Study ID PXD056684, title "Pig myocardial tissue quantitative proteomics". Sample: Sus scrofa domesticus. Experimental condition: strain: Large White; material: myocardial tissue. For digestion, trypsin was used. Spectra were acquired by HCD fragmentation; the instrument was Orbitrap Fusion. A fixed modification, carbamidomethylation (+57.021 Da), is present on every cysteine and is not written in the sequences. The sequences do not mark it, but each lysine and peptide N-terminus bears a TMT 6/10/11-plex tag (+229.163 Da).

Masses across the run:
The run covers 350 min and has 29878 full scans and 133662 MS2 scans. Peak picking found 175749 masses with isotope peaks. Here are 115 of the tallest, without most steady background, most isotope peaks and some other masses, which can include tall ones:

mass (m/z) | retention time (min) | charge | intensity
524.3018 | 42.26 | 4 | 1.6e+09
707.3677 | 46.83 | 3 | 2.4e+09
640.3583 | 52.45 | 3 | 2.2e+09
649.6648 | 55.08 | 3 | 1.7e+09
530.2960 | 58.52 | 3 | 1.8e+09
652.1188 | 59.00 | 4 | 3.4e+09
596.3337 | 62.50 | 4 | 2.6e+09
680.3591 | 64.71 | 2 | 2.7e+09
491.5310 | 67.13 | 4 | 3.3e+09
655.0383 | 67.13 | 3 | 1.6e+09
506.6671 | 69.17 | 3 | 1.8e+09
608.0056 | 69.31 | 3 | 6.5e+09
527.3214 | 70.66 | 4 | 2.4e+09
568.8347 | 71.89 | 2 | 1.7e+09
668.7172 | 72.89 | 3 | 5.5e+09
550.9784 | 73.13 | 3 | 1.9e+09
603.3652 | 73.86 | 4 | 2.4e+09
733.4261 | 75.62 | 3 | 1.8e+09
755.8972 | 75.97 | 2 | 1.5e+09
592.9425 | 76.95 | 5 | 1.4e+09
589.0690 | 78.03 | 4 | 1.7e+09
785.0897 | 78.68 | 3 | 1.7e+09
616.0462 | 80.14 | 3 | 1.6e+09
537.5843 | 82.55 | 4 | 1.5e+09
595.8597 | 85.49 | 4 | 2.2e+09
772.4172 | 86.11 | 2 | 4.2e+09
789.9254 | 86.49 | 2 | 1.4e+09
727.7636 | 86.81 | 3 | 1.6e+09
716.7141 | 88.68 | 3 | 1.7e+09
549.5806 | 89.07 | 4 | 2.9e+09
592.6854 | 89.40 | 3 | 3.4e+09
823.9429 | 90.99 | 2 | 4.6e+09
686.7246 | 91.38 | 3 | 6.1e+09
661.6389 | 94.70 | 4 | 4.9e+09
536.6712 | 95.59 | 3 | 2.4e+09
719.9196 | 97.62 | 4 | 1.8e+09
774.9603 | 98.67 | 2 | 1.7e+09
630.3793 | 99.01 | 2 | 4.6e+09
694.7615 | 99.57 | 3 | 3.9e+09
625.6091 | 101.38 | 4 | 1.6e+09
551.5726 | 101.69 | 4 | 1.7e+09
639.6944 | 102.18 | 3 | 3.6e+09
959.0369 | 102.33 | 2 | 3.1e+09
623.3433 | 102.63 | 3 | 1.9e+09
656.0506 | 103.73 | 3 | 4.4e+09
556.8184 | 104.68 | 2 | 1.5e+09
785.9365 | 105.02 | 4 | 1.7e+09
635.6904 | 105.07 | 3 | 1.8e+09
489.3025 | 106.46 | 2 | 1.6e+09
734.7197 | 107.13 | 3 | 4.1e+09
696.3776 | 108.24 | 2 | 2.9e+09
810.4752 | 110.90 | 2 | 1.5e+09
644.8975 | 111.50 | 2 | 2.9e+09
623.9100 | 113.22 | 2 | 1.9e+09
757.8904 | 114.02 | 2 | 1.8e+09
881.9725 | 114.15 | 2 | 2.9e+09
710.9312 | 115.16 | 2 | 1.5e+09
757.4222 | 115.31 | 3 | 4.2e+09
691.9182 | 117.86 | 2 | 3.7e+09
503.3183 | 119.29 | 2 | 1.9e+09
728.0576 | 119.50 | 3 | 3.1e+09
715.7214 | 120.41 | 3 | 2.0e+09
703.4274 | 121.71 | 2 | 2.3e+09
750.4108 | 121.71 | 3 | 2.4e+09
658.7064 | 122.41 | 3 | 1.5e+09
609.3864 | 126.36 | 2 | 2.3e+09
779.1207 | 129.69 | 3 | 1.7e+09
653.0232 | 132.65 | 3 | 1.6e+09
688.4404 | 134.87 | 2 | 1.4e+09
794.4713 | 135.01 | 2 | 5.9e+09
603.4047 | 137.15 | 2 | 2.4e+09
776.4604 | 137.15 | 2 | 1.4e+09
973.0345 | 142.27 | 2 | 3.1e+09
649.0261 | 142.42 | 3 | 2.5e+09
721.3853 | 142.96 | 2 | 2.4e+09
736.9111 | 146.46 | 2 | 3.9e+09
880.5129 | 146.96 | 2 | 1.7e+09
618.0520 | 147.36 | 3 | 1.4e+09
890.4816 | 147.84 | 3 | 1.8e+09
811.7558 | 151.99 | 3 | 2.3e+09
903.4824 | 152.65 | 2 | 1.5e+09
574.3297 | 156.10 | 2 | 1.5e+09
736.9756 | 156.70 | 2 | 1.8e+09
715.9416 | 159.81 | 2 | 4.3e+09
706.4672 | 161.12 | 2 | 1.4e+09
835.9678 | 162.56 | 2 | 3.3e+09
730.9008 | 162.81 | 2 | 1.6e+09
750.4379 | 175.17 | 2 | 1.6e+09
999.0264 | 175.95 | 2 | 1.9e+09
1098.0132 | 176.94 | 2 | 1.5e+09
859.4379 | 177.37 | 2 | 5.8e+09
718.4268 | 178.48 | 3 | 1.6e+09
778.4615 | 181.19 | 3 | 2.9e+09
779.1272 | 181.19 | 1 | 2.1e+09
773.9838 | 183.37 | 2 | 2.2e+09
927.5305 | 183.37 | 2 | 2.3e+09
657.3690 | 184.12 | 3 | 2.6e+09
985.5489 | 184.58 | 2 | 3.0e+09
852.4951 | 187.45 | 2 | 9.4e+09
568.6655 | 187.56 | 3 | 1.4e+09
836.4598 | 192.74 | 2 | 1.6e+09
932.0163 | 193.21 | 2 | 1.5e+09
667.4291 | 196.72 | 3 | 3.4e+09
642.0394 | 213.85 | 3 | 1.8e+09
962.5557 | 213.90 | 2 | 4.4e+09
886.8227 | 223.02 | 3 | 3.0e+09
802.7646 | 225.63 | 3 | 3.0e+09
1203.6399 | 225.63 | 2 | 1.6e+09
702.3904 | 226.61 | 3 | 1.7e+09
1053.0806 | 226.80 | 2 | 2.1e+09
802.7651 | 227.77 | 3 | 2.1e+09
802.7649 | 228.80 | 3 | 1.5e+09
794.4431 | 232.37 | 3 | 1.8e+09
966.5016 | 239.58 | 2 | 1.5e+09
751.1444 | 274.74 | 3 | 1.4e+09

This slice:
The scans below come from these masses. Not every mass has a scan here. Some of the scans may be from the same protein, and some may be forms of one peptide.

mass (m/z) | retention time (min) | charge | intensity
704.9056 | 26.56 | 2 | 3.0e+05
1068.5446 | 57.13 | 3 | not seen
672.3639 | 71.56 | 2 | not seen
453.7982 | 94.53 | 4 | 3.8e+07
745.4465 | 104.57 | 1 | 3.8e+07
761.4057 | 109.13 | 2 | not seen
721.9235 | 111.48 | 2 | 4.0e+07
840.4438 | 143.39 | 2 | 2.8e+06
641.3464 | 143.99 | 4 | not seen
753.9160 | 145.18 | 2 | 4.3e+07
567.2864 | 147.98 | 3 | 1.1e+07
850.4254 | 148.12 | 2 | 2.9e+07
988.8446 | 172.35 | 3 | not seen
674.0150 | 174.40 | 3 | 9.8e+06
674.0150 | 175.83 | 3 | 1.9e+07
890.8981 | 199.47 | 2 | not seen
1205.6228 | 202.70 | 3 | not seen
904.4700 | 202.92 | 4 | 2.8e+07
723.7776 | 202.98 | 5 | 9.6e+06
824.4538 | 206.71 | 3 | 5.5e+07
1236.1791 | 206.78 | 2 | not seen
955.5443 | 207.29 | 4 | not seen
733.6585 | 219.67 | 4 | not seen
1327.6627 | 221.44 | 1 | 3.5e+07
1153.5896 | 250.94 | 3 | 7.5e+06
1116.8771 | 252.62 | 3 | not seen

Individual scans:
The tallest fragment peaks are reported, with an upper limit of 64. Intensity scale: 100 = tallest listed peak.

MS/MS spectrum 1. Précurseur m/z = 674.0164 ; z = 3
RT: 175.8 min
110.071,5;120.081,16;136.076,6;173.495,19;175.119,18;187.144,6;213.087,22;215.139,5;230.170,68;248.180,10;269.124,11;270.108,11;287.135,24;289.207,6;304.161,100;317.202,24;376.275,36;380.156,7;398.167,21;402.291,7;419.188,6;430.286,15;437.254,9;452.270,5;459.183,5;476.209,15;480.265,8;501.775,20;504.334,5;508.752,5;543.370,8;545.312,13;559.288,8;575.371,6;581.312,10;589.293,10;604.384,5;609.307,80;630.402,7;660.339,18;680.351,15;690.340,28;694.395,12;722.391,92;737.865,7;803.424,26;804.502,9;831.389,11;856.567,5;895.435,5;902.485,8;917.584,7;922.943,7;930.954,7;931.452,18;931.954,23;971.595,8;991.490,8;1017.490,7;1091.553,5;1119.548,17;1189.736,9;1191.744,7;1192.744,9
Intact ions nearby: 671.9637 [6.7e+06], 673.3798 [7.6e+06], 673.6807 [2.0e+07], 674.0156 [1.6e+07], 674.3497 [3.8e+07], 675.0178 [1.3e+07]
Fragment annotation:
230.170: tag ion
289.207: a1
317.202: b1
376.275: y1
402.291: a2
430.286: b2
504.334: y3
545.312: b3
660.339: b4
680.351: y12²⁺
737.865: y13²⁺
902.485: y7-H2O
Match: SLDDDGLGPDDSVAGK picked at isotope +1
Estimated confidence: 0.55
From: Zinc finger protein 550 (A0A4X1SP98), if the peptide is right

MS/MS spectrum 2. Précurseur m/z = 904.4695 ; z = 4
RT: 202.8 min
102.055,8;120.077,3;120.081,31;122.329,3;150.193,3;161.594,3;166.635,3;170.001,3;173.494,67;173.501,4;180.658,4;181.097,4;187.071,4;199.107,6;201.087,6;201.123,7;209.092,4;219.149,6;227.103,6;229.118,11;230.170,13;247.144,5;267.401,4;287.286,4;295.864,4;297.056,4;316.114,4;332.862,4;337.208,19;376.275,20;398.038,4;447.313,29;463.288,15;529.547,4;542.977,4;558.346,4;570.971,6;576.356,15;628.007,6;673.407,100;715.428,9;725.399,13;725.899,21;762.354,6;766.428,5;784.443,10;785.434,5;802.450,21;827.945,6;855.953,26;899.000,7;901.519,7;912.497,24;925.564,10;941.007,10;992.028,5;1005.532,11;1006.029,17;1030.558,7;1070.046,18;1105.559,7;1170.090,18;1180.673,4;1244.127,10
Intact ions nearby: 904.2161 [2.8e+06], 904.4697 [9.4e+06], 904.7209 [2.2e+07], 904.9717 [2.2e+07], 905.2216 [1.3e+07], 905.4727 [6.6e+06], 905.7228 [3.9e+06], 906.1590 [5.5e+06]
Fragment annotation:
102.055: imm. E
120.081: imm. F
187.071: GE internal
199.107: EP-CO internal
201.087: EA internal
201.123: SL internal
209.092: EP-H2O internal
219.149: FV-CO internal
227.103: EP internal
229.118: VE internal
230.170: tag ion
247.144: FV internal
316.114: GEE internal
337.208: y4²⁺
376.275: y1
447.313: y2
463.288: b6²⁺
558.346: y3-H2O
576.356: y3
673.407: y4
715.428: b4
725.399: b12²⁺
725.899: b12²⁺ 13C
784.443: y5-H2O
802.450: y5
855.953: b15²⁺
901.519: y6
912.497: b16²⁺
925.564: b6
941.007: b17²⁺
1005.532: b18²⁺
1006.029: b18²⁺ 13C
1030.558: y7
1070.046: b19²⁺
1105.559: b20²⁺
1170.090: b21²⁺
Match: RSLEPLPASGPDFGGLGEEAEFVEVEPEAK
Estimated confidence: 0.99
From: Sorting and assembly machinery component 50 homolog (PARVB, A0A8D0P6G2)

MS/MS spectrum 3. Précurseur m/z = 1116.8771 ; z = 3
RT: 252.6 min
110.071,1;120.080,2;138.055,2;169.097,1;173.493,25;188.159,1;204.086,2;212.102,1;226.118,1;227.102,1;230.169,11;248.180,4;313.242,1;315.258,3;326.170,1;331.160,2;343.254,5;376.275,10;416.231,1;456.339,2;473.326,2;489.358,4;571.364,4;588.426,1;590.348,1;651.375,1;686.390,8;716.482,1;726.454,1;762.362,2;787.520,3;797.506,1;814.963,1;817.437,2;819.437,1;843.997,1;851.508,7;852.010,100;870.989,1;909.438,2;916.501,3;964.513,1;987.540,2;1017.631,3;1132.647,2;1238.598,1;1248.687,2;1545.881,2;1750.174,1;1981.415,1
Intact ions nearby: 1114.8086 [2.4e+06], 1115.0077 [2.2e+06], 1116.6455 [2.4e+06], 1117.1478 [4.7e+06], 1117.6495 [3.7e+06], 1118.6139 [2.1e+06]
Fragment annotation:
230.169: tag ion
315.258: a1
343.254: b1
376.275: y1
456.339: b2
571.364: b3
Match: LIDETQDM[Oxidation]LLEMLEDMTTGTESETK picked at isotope +1
Estimated confidence: 0.25
Also possible: LIDETQDMLLEMLEDM[Oxidation]TTGTESETK picked at isotope +1 (0.15); LIDETQDMLLEM[Oxidation]LEDMTTGTESETK picked at isotope +1 (0.15)
The doubt is over which residue is modified.
From: UBR-type domain-containing protein (A0A8D0W8Q6), if the peptide is right

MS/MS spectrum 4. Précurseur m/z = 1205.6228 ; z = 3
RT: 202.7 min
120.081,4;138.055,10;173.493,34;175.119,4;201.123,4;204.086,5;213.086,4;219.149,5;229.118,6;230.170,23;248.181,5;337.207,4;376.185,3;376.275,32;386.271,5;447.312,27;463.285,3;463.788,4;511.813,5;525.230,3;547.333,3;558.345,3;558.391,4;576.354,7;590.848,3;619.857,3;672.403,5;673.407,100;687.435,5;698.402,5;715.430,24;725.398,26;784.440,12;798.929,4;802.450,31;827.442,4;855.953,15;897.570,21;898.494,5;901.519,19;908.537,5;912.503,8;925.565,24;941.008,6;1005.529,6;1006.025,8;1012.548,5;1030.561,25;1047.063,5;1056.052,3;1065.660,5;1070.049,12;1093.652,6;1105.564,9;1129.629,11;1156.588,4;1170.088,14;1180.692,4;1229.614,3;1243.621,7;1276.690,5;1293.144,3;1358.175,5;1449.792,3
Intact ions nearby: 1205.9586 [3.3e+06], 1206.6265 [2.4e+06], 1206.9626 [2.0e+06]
The same neutral mass as scan 2, in a different charge state and at about the same time. Recurring here: scan 2's y1, y2, y3, y4, y4²⁺, y5, y6 and y7.
Fragment annotation:
120.081: imm. F
201.123: SL internal
213.086: PD internal
229.118: VE internal
230.170: tag ion
337.207: y4²⁺
376.185: EFV internal
376.275: y1
386.271: b1
447.312: y2
463.285: b6²⁺
463.788: b6²⁺ 13C
511.813: b7²⁺
525.230: PASGPD internal
547.333: b8²⁺
558.345: y3-H2O
558.391: a3
576.354: y3
590.848: b9²⁺
673.407: y4
687.435: a4
698.402: b4-NH3
715.430: b4
725.398: b12²⁺
784.440: y5-H2O
798.929: b13²⁺
802.450: y5
827.442: b14²⁺
855.953: b15²⁺
897.570: a6
901.519: y6
908.537: b6-NH3
912.503: b16²⁺
925.565: b6
941.008: b17²⁺
1005.529: b18²⁺
1006.025: b18²⁺ 13C
1012.548: y7-H2O
1030.561: y7
1065.660: a8
1070.049: b19²⁺
1093.652: b8
1105.564: b20²⁺
1129.629: y8
1170.088: b21²⁺
1180.692: b9
1243.621: b22²⁺
1276.690: y9
1449.792: b12
Match: RSLEPLPASGPDFGGLGEEAEFVEVEPEAK
Estimated confidence: 0.99
From: Sorting and assembly machinery component 50 homolog (PARVB, A0A8D0P6G2)

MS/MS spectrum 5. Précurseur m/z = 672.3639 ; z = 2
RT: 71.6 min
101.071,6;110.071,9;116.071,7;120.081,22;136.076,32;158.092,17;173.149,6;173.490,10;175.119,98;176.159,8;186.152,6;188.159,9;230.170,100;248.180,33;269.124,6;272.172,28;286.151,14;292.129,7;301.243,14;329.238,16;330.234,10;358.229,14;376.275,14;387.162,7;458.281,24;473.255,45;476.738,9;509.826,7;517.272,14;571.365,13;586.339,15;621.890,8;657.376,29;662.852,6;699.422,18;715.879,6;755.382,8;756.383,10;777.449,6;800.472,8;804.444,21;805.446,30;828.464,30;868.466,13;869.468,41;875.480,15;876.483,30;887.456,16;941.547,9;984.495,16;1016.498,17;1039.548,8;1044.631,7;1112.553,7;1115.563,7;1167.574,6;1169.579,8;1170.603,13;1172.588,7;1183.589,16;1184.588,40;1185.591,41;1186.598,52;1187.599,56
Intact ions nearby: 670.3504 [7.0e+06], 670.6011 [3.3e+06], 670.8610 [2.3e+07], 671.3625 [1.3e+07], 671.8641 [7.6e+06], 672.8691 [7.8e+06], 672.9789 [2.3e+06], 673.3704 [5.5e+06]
Fragment annotation: nothing assigned
Match: no peptide assigned
Seems to contain ions of: VELQELNDR [z=2] - y1 175.119, b2 458.281, y4 517.272, b3 571.365, b4 699.422, b5 828.464, y7 887.456, b6 941.547, y8 1016.498

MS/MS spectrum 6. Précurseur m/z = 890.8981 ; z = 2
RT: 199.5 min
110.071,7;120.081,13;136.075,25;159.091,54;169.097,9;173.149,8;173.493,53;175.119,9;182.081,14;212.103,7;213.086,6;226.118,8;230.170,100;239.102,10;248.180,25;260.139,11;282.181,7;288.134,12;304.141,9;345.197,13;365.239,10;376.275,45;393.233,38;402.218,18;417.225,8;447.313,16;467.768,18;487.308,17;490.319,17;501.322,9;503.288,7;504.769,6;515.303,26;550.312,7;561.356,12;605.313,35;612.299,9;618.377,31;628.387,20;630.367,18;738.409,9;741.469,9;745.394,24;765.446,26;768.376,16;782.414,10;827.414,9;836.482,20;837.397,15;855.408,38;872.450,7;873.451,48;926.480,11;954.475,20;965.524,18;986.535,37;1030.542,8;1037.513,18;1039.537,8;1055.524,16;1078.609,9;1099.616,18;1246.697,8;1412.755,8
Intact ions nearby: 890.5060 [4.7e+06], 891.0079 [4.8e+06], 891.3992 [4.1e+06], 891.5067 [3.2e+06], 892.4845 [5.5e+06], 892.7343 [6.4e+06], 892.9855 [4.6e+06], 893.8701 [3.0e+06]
Fragment annotation:
136.075: imm. Y
159.091: imm. W
182.081: y1
230.170: tag ion
239.102: y2
365.239: a1
393.233: b1
605.313: b3
768.376: b4
827.414: a5
837.397: b5-H2O
855.408: b5
926.480: a6
954.475: b6
1037.513: b7-H2O
1055.524: b7
Match: YPDYSVTWADDGY
Estimated confidence: 0.99
From: 14 kDa phosphohistidine phosphatase (PHPT1, P59083)
Looks chimeric with: DGIILCEFINK [z=2] - y1 376.275, b2 402.218, y2 490.319, b3 515.303, b4 628.387, b5 741.469, b7 1030.542, y6 1039.537

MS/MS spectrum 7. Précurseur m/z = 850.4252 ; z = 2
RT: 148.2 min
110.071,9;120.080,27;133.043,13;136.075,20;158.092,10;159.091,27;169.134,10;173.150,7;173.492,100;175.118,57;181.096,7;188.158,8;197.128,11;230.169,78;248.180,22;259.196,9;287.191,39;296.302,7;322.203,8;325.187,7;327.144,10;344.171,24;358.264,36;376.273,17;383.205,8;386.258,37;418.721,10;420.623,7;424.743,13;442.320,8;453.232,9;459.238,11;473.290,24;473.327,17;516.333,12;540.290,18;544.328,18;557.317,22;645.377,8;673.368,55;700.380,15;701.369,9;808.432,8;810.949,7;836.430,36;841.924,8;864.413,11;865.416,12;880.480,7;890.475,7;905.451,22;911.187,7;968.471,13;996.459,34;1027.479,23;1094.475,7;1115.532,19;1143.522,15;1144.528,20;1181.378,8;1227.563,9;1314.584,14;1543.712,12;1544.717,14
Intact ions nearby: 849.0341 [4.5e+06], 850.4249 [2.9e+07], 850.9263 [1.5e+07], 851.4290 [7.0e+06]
Fragment annotation:
120.080: imm. F
133.043: imm. C(cam)
136.075: imm. Y
158.092: y1-NH3
159.091: imm. W
169.134: PV-CO internal
175.118: y1
197.128: PV internal
230.169: tag ion
259.196: a1
287.191: b1
344.171: y2-NH3
358.264: a2
383.205: PVW internal
386.258: b2
473.290: b3
516.333: a4
540.290: y4-NH3
544.328: b4
557.317: y4
645.377: a5
673.368: b5
808.432: a6
836.430: b6
864.413: y6
865.416: y6 13C
968.471: a7
996.459: b7
1027.479: y7
1115.532: a8
1143.522: b8
1144.528: b8 13C
1227.563: y9
1314.584: y10
Match: GVSAEYCFPVWR
Estimated confidence: 0.99
From: Sorting and assembly machinery component 50 homolog (PARVB, A0A8D0P6G2)

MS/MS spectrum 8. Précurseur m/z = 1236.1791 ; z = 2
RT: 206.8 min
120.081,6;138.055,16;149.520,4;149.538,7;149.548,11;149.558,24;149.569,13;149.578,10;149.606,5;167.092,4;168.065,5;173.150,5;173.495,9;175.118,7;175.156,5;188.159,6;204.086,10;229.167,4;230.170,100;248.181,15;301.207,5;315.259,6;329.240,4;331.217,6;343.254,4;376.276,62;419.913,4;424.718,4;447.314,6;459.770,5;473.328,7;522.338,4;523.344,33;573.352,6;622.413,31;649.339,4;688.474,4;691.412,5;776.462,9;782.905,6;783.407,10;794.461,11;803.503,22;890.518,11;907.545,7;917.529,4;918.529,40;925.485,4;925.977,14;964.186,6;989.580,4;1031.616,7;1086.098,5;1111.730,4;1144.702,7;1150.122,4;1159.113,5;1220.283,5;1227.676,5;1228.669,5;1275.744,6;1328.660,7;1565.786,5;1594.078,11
Fragment annotation:
120.081: imm. F
230.170: tag ion
331.217: b1
376.276: y1
523.344: y2
622.413: y3
688.474: b2
782.905: b9²⁺
783.407: b9²⁺ 13C
794.461: y5
803.503: b3
890.518: y6-NH3
907.545: y6
918.529: b4
925.485: b12²⁺
1031.616: b5
1144.702: b6
1227.676: precursor-NH3²⁺
1275.744: b7
Match: TKDDIIMCEIGDVFK
Estimated confidence: 0.99
From: Sorting and assembly machinery component 50 homolog (PARVB, A0A8D0P6G2)

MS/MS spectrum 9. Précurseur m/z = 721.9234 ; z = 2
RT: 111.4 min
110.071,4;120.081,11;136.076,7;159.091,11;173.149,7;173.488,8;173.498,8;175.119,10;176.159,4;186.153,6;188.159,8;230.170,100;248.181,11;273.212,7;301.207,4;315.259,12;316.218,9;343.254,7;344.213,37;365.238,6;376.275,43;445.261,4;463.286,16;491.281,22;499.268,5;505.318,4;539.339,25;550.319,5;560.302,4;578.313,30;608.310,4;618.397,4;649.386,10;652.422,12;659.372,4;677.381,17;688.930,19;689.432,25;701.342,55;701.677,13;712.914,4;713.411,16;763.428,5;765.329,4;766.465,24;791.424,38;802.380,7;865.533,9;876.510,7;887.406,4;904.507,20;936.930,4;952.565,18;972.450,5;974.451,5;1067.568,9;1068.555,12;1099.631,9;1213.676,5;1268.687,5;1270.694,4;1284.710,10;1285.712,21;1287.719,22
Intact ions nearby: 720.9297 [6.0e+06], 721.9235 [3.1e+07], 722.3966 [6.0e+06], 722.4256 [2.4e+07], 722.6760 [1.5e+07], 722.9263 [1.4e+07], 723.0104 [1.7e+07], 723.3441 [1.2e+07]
Fragment annotation:
120.081: imm. F
136.076: imm. Y
230.170: tag ion
316.218: a1
344.213: b1
376.275: y1
463.286: a2
491.281: b2
539.339: y2
550.319: y7²⁺
560.302: b3-H2O
578.313: b3
649.386: a4
652.422: y3
659.372: b4-H2O
677.381: b4
712.914: precursor-H2O²⁺
713.411: precursor-NH3²⁺
763.428: a5
766.465: y4
791.424: b5
865.533: y5
876.510: a6
904.507: b6
952.565: y6
1067.568: b7
1099.631: y7
Match: NFSVNLYK
Estimated confidence: 0.99
From: Sorting and assembly machinery component 50 homolog (PARVB, A0A8D0P6G2)

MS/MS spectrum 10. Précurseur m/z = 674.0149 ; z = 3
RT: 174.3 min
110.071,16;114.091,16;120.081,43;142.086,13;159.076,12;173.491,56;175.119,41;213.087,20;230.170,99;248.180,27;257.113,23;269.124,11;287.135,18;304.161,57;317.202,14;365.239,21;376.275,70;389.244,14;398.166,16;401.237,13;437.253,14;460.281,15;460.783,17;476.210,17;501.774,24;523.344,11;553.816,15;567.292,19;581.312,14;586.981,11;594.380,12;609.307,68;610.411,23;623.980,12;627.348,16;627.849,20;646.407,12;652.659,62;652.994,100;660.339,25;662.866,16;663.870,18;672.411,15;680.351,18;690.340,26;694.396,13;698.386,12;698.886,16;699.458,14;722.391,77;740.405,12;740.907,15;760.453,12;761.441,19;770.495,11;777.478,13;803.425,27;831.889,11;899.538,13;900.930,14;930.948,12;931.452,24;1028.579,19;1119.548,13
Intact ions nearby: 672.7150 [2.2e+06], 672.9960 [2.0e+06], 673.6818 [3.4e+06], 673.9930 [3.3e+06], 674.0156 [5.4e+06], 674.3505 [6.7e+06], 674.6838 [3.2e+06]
Fragment annotation: nothing assigned
Match: no reliable match

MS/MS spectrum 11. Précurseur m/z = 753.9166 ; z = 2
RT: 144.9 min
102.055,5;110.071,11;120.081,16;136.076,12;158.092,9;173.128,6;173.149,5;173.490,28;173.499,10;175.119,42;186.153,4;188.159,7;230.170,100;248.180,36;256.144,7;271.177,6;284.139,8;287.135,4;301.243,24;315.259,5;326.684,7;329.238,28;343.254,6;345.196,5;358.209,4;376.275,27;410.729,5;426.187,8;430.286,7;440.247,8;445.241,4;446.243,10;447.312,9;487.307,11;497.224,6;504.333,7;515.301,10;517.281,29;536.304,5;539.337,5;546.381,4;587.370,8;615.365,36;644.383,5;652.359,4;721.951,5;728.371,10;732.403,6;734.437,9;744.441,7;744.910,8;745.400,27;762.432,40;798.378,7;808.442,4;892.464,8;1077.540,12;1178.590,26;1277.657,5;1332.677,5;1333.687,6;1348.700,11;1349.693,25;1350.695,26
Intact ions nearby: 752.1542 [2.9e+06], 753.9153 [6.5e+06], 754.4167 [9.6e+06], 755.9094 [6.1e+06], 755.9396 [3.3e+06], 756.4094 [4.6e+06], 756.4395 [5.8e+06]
Fragment annotation:
120.081: imm. F
158.092: y1-NH3
175.119: y1
230.170: tag ion
271.177: y2-NH3
287.135: TGQ internal
301.243: a1
329.238: b1
358.209: y3-NH3
430.286: b2
445.241: y4-NH3
487.307: b3
587.370: a4
615.365: b4
728.371: y6-NH3
734.437: a5
744.910: precursor-H2O²⁺
745.400: y6
762.432: b5
892.464: y7
1077.540: y9
1178.590: y10
Match: VTGQFPWSSLR
Estimated confidence: 0.99
From: Sorting and assembly machinery component 50 homolog (PARVB, A0A8D0P6G2)

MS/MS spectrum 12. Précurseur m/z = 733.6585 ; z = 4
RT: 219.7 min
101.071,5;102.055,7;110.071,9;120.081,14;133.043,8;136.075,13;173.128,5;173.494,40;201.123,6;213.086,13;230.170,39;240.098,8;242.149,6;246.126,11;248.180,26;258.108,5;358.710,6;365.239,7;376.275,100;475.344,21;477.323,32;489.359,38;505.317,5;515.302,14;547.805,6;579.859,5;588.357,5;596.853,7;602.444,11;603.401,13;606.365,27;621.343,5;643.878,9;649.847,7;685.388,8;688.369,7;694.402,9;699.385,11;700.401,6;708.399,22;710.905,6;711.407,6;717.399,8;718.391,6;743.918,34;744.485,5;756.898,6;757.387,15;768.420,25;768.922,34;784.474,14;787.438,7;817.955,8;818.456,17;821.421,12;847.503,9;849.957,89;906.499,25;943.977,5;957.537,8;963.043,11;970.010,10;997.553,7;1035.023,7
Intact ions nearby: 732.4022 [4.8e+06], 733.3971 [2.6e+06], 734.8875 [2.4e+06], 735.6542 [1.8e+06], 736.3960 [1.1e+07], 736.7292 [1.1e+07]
Fragment annotation:
101.071: imm. Q
102.055: imm. E
133.043: imm. C(cam)
213.086: PD internal
230.170: tag ion
240.098: QE-H2O internal
242.149: LQ internal
258.108: QE internal
358.710: y4-H2O²⁺
376.275: y1
477.323: y2
515.302: b3
588.357: y3-H2O
606.365: y3
643.878: b7²⁺
708.399: b8²⁺
717.399: y4-NH3
743.918: b9²⁺
847.503: y5
849.957: b11²⁺
906.499: b12²⁺
963.043: b13²⁺
Match: GLDWVKEEAPDILCLQETK
Estimated confidence: 0.99
From: DNA-(apurinic or apyrimidinic site) endonuclease (APEX1, A0A8D0T387)

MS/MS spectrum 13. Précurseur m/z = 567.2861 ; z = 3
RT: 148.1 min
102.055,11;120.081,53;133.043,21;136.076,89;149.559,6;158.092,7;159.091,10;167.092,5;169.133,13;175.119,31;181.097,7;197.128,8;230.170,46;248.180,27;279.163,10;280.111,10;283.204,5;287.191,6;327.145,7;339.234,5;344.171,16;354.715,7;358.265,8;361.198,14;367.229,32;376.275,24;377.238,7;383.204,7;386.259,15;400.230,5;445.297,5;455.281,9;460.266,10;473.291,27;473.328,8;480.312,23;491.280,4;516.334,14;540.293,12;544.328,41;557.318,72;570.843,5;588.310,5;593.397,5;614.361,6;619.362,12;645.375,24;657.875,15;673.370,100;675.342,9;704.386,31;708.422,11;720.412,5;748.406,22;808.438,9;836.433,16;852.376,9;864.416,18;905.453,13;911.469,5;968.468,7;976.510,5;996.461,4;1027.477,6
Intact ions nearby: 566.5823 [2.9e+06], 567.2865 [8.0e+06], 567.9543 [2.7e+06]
Same neutral mass as scan 7, in a different charge state and at about the same time. Shared peaks include that scan's b4, b5, b6, b7, y1, y4, y6 and y7.
Fragment annotation:
102.055: imm. E
120.081: imm. F
133.043: imm. C(cam)
136.076: imm. Y
158.092: y1-NH3
159.091: imm. W
169.133: PV-CO internal
175.119: y1
197.128: PV internal
230.170: tag ion
279.163: y4²⁺
287.191: b1
344.171: y2-NH3
358.265: a2
361.198: y2
383.204: PVW internal
386.259: b2
445.297: a3
455.281: b3-H2O
460.266: y3
473.291: b3
516.334: a4
540.293: y4-NH3
544.328: b4
557.318: y4
645.375: a5
673.370: b5
704.386: y5
808.438: a6
836.433: b6
864.416: y6
968.468: a7
996.461: b7
1027.477: y7
Match: GVSAEYCFPVWR
Estimated confidence: 0.99
From: Sorting and assembly machinery component 50 homolog (PARVB, A0A8D0P6G2)

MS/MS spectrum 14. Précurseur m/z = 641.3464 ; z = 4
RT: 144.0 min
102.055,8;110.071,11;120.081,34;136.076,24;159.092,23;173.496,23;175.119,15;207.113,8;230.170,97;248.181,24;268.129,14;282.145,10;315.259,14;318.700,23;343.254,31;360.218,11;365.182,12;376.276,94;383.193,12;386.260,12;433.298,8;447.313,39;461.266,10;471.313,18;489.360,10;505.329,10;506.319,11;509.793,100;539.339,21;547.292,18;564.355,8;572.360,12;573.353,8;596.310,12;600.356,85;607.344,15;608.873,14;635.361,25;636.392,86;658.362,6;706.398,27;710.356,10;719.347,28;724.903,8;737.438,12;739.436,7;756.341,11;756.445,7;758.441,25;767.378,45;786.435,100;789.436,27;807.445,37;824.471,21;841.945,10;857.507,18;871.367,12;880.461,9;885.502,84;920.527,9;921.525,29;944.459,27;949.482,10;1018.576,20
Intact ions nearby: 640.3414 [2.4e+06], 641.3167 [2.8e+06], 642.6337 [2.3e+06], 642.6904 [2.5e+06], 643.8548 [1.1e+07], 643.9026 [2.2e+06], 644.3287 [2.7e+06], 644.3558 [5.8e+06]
Fragment annotation:
102.055: imm. E
120.081: imm. F
136.076: imm. Y
175.119: y1
230.170: tag ion
547.292: b3
710.356: b4
719.347: y6
724.903: y10²⁺
767.378: b5
841.945: y12²⁺
880.461: b6
944.459: y8
949.482: b7-H2O
Match: ETSYGLSFFKPQPGNFER
Estimated confidence: 0.60
From: Sorting and assembly machinery component 50 homolog (PARVB, A0A8D0P6G2), if the peptide is right

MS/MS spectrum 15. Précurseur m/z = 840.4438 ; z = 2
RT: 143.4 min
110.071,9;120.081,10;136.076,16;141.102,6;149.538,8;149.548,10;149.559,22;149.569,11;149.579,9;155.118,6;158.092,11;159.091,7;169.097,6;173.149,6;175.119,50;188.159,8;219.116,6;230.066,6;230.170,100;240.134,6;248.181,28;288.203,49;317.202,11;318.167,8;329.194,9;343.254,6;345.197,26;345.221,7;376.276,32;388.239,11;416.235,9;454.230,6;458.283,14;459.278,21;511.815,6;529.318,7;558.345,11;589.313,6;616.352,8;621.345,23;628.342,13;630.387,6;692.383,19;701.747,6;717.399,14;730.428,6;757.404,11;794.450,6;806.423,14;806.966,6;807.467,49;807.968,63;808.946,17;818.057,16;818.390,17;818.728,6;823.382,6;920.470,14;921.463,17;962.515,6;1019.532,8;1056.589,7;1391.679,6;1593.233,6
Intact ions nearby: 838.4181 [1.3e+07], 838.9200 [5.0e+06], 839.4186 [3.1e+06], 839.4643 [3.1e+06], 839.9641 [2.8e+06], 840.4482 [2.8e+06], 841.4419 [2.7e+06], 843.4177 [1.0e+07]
Fragment annotation: nothing assigned
Match: unknown

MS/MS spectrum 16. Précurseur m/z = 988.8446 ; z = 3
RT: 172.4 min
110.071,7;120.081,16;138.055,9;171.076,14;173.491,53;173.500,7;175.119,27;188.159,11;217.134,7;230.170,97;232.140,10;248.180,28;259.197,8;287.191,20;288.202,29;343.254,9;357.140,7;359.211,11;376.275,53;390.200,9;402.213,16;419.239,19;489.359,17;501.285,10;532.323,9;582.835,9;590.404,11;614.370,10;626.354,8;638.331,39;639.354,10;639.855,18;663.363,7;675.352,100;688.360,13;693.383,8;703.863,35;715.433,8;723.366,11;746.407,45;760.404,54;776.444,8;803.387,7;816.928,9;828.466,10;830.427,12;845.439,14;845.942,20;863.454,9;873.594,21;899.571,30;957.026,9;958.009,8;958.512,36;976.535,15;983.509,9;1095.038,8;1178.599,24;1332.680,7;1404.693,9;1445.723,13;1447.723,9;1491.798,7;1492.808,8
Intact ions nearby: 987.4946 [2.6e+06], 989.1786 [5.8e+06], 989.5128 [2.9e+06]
Fragment annotation:
120.081: imm. F
171.076: P[Oxidation]G internal
175.119: y1
230.170: tag ion
259.197: a1
287.191: b1
357.140: P[Oxidation]GAD internal
402.213: y3-NH3
419.239: y3
532.323: y4
638.331: y11²⁺
663.363: y5
675.352: b12²⁺
693.383: b5-NH3
703.863: b13²⁺
723.366: y13²⁺
760.404: b14²⁺
776.444: y6
816.928: b15²⁺
845.439: b16²⁺
845.942: b16²⁺ 13C
863.454: b7-NH3
976.535: b8-NH3
1095.038: b21²⁺
1178.599: y10
1332.680: y12
1445.723: y13
Match: GPP[Oxidation]GRP[Oxidation]GLP[Oxidation]GADGLP[Oxidation]GPP[Oxidation]GTMLMLPFR
Estimated confidence: 0.35
From: Fibrillar collagen NC1 domain-containing protein (A0A8D1RWC2), if the peptide is right

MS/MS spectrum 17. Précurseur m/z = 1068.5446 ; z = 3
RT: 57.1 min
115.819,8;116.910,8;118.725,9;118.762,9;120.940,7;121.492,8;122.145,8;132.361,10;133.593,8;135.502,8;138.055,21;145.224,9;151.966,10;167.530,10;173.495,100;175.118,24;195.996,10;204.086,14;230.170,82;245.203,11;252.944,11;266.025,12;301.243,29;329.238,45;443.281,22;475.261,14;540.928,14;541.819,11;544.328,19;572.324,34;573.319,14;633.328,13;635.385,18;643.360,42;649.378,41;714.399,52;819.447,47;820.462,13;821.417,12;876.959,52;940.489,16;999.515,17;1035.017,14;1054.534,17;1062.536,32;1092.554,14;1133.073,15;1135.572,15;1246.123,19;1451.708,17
Fragment annotation:
175.118: y1
230.170: tag ion
301.243: a1
329.238: b1
443.281: b2
475.261: y4
544.328: a3
572.324: b3
633.328: y6
643.360: b4
649.378: b8²⁺
714.399: b5
819.447: b11²⁺
821.417: y8
876.959: b12²⁺
940.489: b7
999.515: b15²⁺
1035.017: b16²⁺
1054.534: b17-H2O²⁺
1062.536: precursor-H2O³⁺
1135.572: y12
1451.708: y16
Match: VNEAAPEKPQDDSGTAGGISSTSASVNR
Estimated confidence: 0.99
From: UBR-type domain-containing protein (A0A8D0W8Q6)

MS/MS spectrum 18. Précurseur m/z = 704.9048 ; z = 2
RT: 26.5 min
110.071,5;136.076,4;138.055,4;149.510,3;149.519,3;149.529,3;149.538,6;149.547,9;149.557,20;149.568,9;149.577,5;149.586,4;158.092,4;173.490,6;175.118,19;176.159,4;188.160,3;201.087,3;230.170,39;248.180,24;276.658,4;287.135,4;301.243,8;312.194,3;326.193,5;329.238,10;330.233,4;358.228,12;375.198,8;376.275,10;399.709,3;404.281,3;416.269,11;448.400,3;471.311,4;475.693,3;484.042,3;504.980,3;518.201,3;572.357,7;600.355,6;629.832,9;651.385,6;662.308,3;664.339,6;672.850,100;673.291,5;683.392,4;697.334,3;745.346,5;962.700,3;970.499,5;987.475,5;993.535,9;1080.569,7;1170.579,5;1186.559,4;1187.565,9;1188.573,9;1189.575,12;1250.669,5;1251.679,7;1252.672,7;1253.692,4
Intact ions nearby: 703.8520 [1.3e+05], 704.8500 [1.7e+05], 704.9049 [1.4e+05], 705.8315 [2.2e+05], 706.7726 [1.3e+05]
Fragment annotation:
230.170: tag ion
301.243: a1
329.238: b1
376.275: y1
416.269: b2
572.357: a4
600.355: b4
651.385: y4
993.535: y8
1080.569: y9
Match: VSPSSASTSK
Estimated confidence: 0.70
From: Calpastatin (A0A8D1Q338), if the peptide is right

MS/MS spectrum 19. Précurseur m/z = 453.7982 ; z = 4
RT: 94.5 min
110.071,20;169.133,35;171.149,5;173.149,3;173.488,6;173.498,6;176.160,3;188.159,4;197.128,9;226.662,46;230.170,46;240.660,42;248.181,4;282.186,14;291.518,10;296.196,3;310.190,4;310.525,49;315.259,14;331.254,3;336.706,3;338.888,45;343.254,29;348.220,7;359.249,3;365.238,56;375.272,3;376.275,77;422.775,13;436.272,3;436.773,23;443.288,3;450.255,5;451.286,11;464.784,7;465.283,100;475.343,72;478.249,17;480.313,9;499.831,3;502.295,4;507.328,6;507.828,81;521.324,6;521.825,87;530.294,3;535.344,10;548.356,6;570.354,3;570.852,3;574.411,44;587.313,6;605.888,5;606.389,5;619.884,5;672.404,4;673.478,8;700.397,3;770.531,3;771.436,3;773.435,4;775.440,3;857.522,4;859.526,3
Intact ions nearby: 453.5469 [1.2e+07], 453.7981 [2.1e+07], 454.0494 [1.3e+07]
Fragment annotation: nothing assigned
Match: unidentified

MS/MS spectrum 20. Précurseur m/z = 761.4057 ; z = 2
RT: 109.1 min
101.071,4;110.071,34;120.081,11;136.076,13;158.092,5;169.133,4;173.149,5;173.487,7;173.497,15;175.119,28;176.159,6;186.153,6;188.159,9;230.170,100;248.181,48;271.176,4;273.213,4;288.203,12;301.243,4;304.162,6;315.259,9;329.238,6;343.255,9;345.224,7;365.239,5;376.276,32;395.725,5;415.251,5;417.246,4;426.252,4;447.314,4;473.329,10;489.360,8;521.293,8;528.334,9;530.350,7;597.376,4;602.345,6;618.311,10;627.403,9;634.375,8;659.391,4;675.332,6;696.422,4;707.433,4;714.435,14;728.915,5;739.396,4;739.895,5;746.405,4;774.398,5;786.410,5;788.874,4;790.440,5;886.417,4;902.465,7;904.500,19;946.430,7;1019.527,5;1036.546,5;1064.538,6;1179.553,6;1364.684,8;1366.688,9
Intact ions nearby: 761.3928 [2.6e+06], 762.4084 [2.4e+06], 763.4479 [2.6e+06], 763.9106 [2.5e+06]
Fragment annotation:
101.071: imm. Q
120.081: imm. F
158.092: y1-NH3
175.119: y1
230.170: tag ion
271.176: y2-NH3
288.203: y2
315.259: a1
343.255: b1
345.224: y3
618.311: b3
675.332: b4
746.405: a5
774.398: b5
902.465: b6
904.500: y9
1019.527: y10
1179.553: y11
Match: ICDGVQFGAGIR
Estimated confidence: 0.99
From: Sorting and assembly machinery component 50 homolog (PARVB, A0A8D0P6G2)

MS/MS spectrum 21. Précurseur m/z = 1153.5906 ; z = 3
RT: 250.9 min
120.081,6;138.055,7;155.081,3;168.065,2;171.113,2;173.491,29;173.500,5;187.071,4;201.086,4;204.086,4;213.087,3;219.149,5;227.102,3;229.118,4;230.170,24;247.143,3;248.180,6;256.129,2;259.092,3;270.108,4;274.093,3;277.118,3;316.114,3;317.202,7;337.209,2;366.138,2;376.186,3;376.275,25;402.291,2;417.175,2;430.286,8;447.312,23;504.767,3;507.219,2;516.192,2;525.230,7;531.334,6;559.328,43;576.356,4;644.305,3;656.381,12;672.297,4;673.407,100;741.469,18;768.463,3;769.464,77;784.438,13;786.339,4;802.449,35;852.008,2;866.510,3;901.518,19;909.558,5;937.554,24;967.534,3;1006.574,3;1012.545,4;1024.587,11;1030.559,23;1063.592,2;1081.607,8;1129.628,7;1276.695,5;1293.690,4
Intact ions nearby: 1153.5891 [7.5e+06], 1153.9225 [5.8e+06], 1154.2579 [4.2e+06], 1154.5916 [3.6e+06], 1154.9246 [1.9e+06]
Compared with scan 4, this peptide measures about 156.10 Da lighter. Recurring here: scan 4's y3, y4, y4²⁺, y5, y6, y7, y8 and y9. Shifted by that mass: that scan's b4 to 559.328 (b3 here), b6 to 769.464 (b5 here), b8 to 937.554 (b7 here), b9 to 1024.587 (b8 here), b12 to 1293.690 (b11 here).
Fragment annotation:
120.081: imm. F
155.081: GP internal
171.113: GL internal
187.071: GE internal
201.086: EA internal
213.087: PD internal
219.149: FV-CO internal
227.102: EP internal
229.118: VE internal
230.170: tag ion
247.143: FV internal
256.129: PAS internal
259.092: EE internal
270.108: GPD internal
277.118: EF internal
316.114: GEE internal
317.202: b1
337.209: y4²⁺
376.186: EFV internal
376.275: y1
402.291: a2
417.175: GPDF internal
430.286: b2
447.312: y2
525.230: PASGPD internal
531.334: a3
559.328: b3
576.356: y3
656.381: b4
673.407: y4
741.469: a5
769.464: b5
784.438: y5-H2O
802.449: y5
866.510: b6
901.518: y6
909.558: a7
937.554: b7
1006.574: b8-H2O
1012.545: y7-H2O
1024.587: b8
1030.559: y7
1063.592: b9-H2O
1081.607: b9
1129.628: y8
1276.695: y9
1293.690: b11
Match: SLEPLPASGPDFGGLGEEAEFVEVEPEAK
Estimated confidence: 0.99
From: Sorting and assembly machinery component 50 homolog (PARVB, A0A8D0P6G2)

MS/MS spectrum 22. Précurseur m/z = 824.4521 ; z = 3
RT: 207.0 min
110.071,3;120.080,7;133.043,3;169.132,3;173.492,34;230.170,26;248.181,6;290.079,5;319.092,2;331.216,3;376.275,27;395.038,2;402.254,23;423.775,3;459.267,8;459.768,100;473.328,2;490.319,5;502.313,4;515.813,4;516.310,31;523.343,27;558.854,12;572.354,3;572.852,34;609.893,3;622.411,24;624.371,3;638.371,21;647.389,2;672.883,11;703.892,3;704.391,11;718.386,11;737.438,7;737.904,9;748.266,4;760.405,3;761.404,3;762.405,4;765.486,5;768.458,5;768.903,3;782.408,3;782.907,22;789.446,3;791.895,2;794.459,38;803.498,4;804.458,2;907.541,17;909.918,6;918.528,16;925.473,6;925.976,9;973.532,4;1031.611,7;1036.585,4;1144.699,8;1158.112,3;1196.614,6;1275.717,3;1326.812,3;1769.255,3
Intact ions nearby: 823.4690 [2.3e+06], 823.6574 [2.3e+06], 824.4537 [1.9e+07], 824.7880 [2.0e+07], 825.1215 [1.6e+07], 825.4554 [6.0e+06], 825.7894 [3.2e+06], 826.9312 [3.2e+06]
The same neutral mass as scan 8, at another charge and at about the same time. Recurring here: scan 8's b6, b9²⁺, b12²⁺, y1, y2, y3, y5 and y6.
Fragment annotation:
120.080: imm. F
133.043: imm. C(cam)
230.170: tag ion
290.079: CE internal
331.216: b1
376.275: y1
402.254: b3²⁺
459.768: b4²⁺
516.310: b5²⁺
523.343: y2
572.852: b6²⁺
622.411: y3
638.371: b7²⁺
718.386: b8²⁺
737.438: y4
768.903: y11-NH3²⁺
782.907: b9²⁺
794.459: y5
803.498: b3
907.541: y6
918.528: b4
925.473: b12²⁺
925.976: b12²⁺ 13C
1031.611: b5
1036.585: y7
1144.699: b6
1196.614: y8
Match: TKDDIIMCEIGDVFK
Estimated confidence: 0.99
From: Sorting and assembly machinery component 50 homolog (PARVB, A0A8D0P6G2)

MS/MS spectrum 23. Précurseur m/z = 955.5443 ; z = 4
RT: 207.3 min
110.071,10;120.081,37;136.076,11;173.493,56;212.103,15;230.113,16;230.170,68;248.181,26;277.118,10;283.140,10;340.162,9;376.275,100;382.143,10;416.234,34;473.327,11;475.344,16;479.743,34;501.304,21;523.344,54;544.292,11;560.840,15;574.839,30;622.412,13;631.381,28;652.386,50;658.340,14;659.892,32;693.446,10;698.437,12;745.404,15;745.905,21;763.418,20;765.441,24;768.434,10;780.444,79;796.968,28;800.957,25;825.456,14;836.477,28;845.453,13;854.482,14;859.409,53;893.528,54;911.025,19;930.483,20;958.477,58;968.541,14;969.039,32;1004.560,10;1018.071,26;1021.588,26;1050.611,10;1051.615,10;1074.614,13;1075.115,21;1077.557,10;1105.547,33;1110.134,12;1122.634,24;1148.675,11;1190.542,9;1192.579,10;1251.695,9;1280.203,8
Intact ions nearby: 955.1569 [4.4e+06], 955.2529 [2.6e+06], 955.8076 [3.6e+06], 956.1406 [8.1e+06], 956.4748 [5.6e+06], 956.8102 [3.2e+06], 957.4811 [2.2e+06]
Fragment annotation:
120.081: imm. F
230.170: tag ion
283.140: PNA internal
340.162: GPNA internal
376.275: y1
501.304: b5²⁺
574.839: b6²⁺
631.381: b7²⁺
659.892: b8²⁺
698.437: y5
765.441: b10²⁺
796.968: y14²⁺
800.957: b11²⁺
836.477: b12²⁺
854.482: y15²⁺
911.025: y16²⁺
968.541: y17²⁺
969.039: y17²⁺ 13C
1018.071: y18²⁺
1050.611: y9
1051.615: y9 13C
1074.614: y19²⁺
1075.115: y19²⁺ 13C
1110.134: y20²⁺
1148.675: b6
Match: KTPESFLGPNAALVDLDSLVSRPGPTPPGAK
Estimated confidence: 0.99
From: Epsin 1 (EPN1, A0A8D1LQ33)
Looks chimeric with: ADGANSNVFSM[Oxidation]FEQTQIQEFK [z=3] - b2 416.234, y2 523.344, b4 544.292, y3 652.386, b5 658.340, y4 780.444, b7 859.409, y5 893.528, b8 958.477, y6 1021.588, b9 1105.547, y7 1122.634, b10 1192.579

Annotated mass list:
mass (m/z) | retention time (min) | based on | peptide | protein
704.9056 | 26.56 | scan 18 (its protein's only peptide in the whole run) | VSPSSASTSK (uncertain) | Calpastatin (A0A8D1Q338), if the peptide is right (rests on one peptide)
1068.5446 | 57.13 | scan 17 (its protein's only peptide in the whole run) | VNEAAPEKPQDDSGTAGGISSTSASVNR | UBR-type domain-containing protein (A0A8D0W8Q6) (rests on one peptide)
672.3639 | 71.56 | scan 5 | unassigned | -
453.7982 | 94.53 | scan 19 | unassigned | -
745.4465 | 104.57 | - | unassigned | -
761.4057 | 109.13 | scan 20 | ICDGVQFGAGIR | PARVB
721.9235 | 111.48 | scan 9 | NFSVNLYK | PARVB
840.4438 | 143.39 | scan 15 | unassigned | -
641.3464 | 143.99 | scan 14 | ETSYGLSFFKPQPGNFER (uncertain) | PARVB, if the peptide is right
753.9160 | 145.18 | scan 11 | VTGQFPWSSLR | PARVB
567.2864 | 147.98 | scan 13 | GVSAEYCFPVWR | PARVB
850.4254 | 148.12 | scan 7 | GVSAEYCFPVWR | PARVB
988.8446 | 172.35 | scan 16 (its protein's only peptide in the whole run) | GPP[Oxidation]GRP[Oxidation]GLP[Oxidation]GADGLP[Oxidation]GPP[Oxidation]GTMLMLPFR (only a guess) | Fibrillar collagen NC1 domain-containing protein (A0A8D1RWC2), if the peptide is right (rests on one peptide)
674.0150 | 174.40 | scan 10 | unassigned | -
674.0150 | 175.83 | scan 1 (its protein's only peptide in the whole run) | SLDDDGLGPDDSVAGK picked at isotope +1 (uncertain) | Zinc finger protein 550 (A0A4X1SP98), if the peptide is right (rests on one peptide)
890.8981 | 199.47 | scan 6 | YPDYSVTWADDGY | PHPT1
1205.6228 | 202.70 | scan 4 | RSLEPLPASGPDFGGLGEEAEFVEVEPEAK | PARVB
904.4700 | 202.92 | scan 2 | RSLEPLPASGPDFGGLGEEAEFVEVEPEAK | PARVB
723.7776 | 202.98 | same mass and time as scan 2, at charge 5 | RSLEPLPASGPDFGGLGEEAEFVEVEPEAK | PARVB
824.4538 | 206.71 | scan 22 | TKDDIIMCEIGDVFK | PARVB
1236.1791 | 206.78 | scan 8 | TKDDIIMCEIGDVFK | PARVB
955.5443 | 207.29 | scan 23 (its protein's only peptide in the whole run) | KTPESFLGPNAALVDLDSLVSRPGPTPPGAK | EPN1 (rests on one peptide)
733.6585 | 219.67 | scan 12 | GLDWVKEEAPDILCLQETK | APEX1
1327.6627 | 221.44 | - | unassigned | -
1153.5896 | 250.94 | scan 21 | SLEPLPASGPDFGGLGEEAEFVEVEPEAK | PARVB
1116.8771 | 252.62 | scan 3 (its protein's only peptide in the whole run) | LIDETQDM[Oxidation]LLEMLEDMTTGTESETK picked at isotope +1 (only a guess) | UBR-type domain-containing protein (A0A8D0W8Q6), if the peptide is right (rests on one peptide)

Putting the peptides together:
- Scans 2, 4, 7, 8, 9, 11, 13, 20, 21 and 22: 7 peptides of Sorting and assembly machinery component 50 homolog (PARVB, A0A8D0P6G2). These scans cover residues 7-36, 58-72, 187-205, 210-221 and 456-467 of its 469 residues. Scan 14 may belong here too.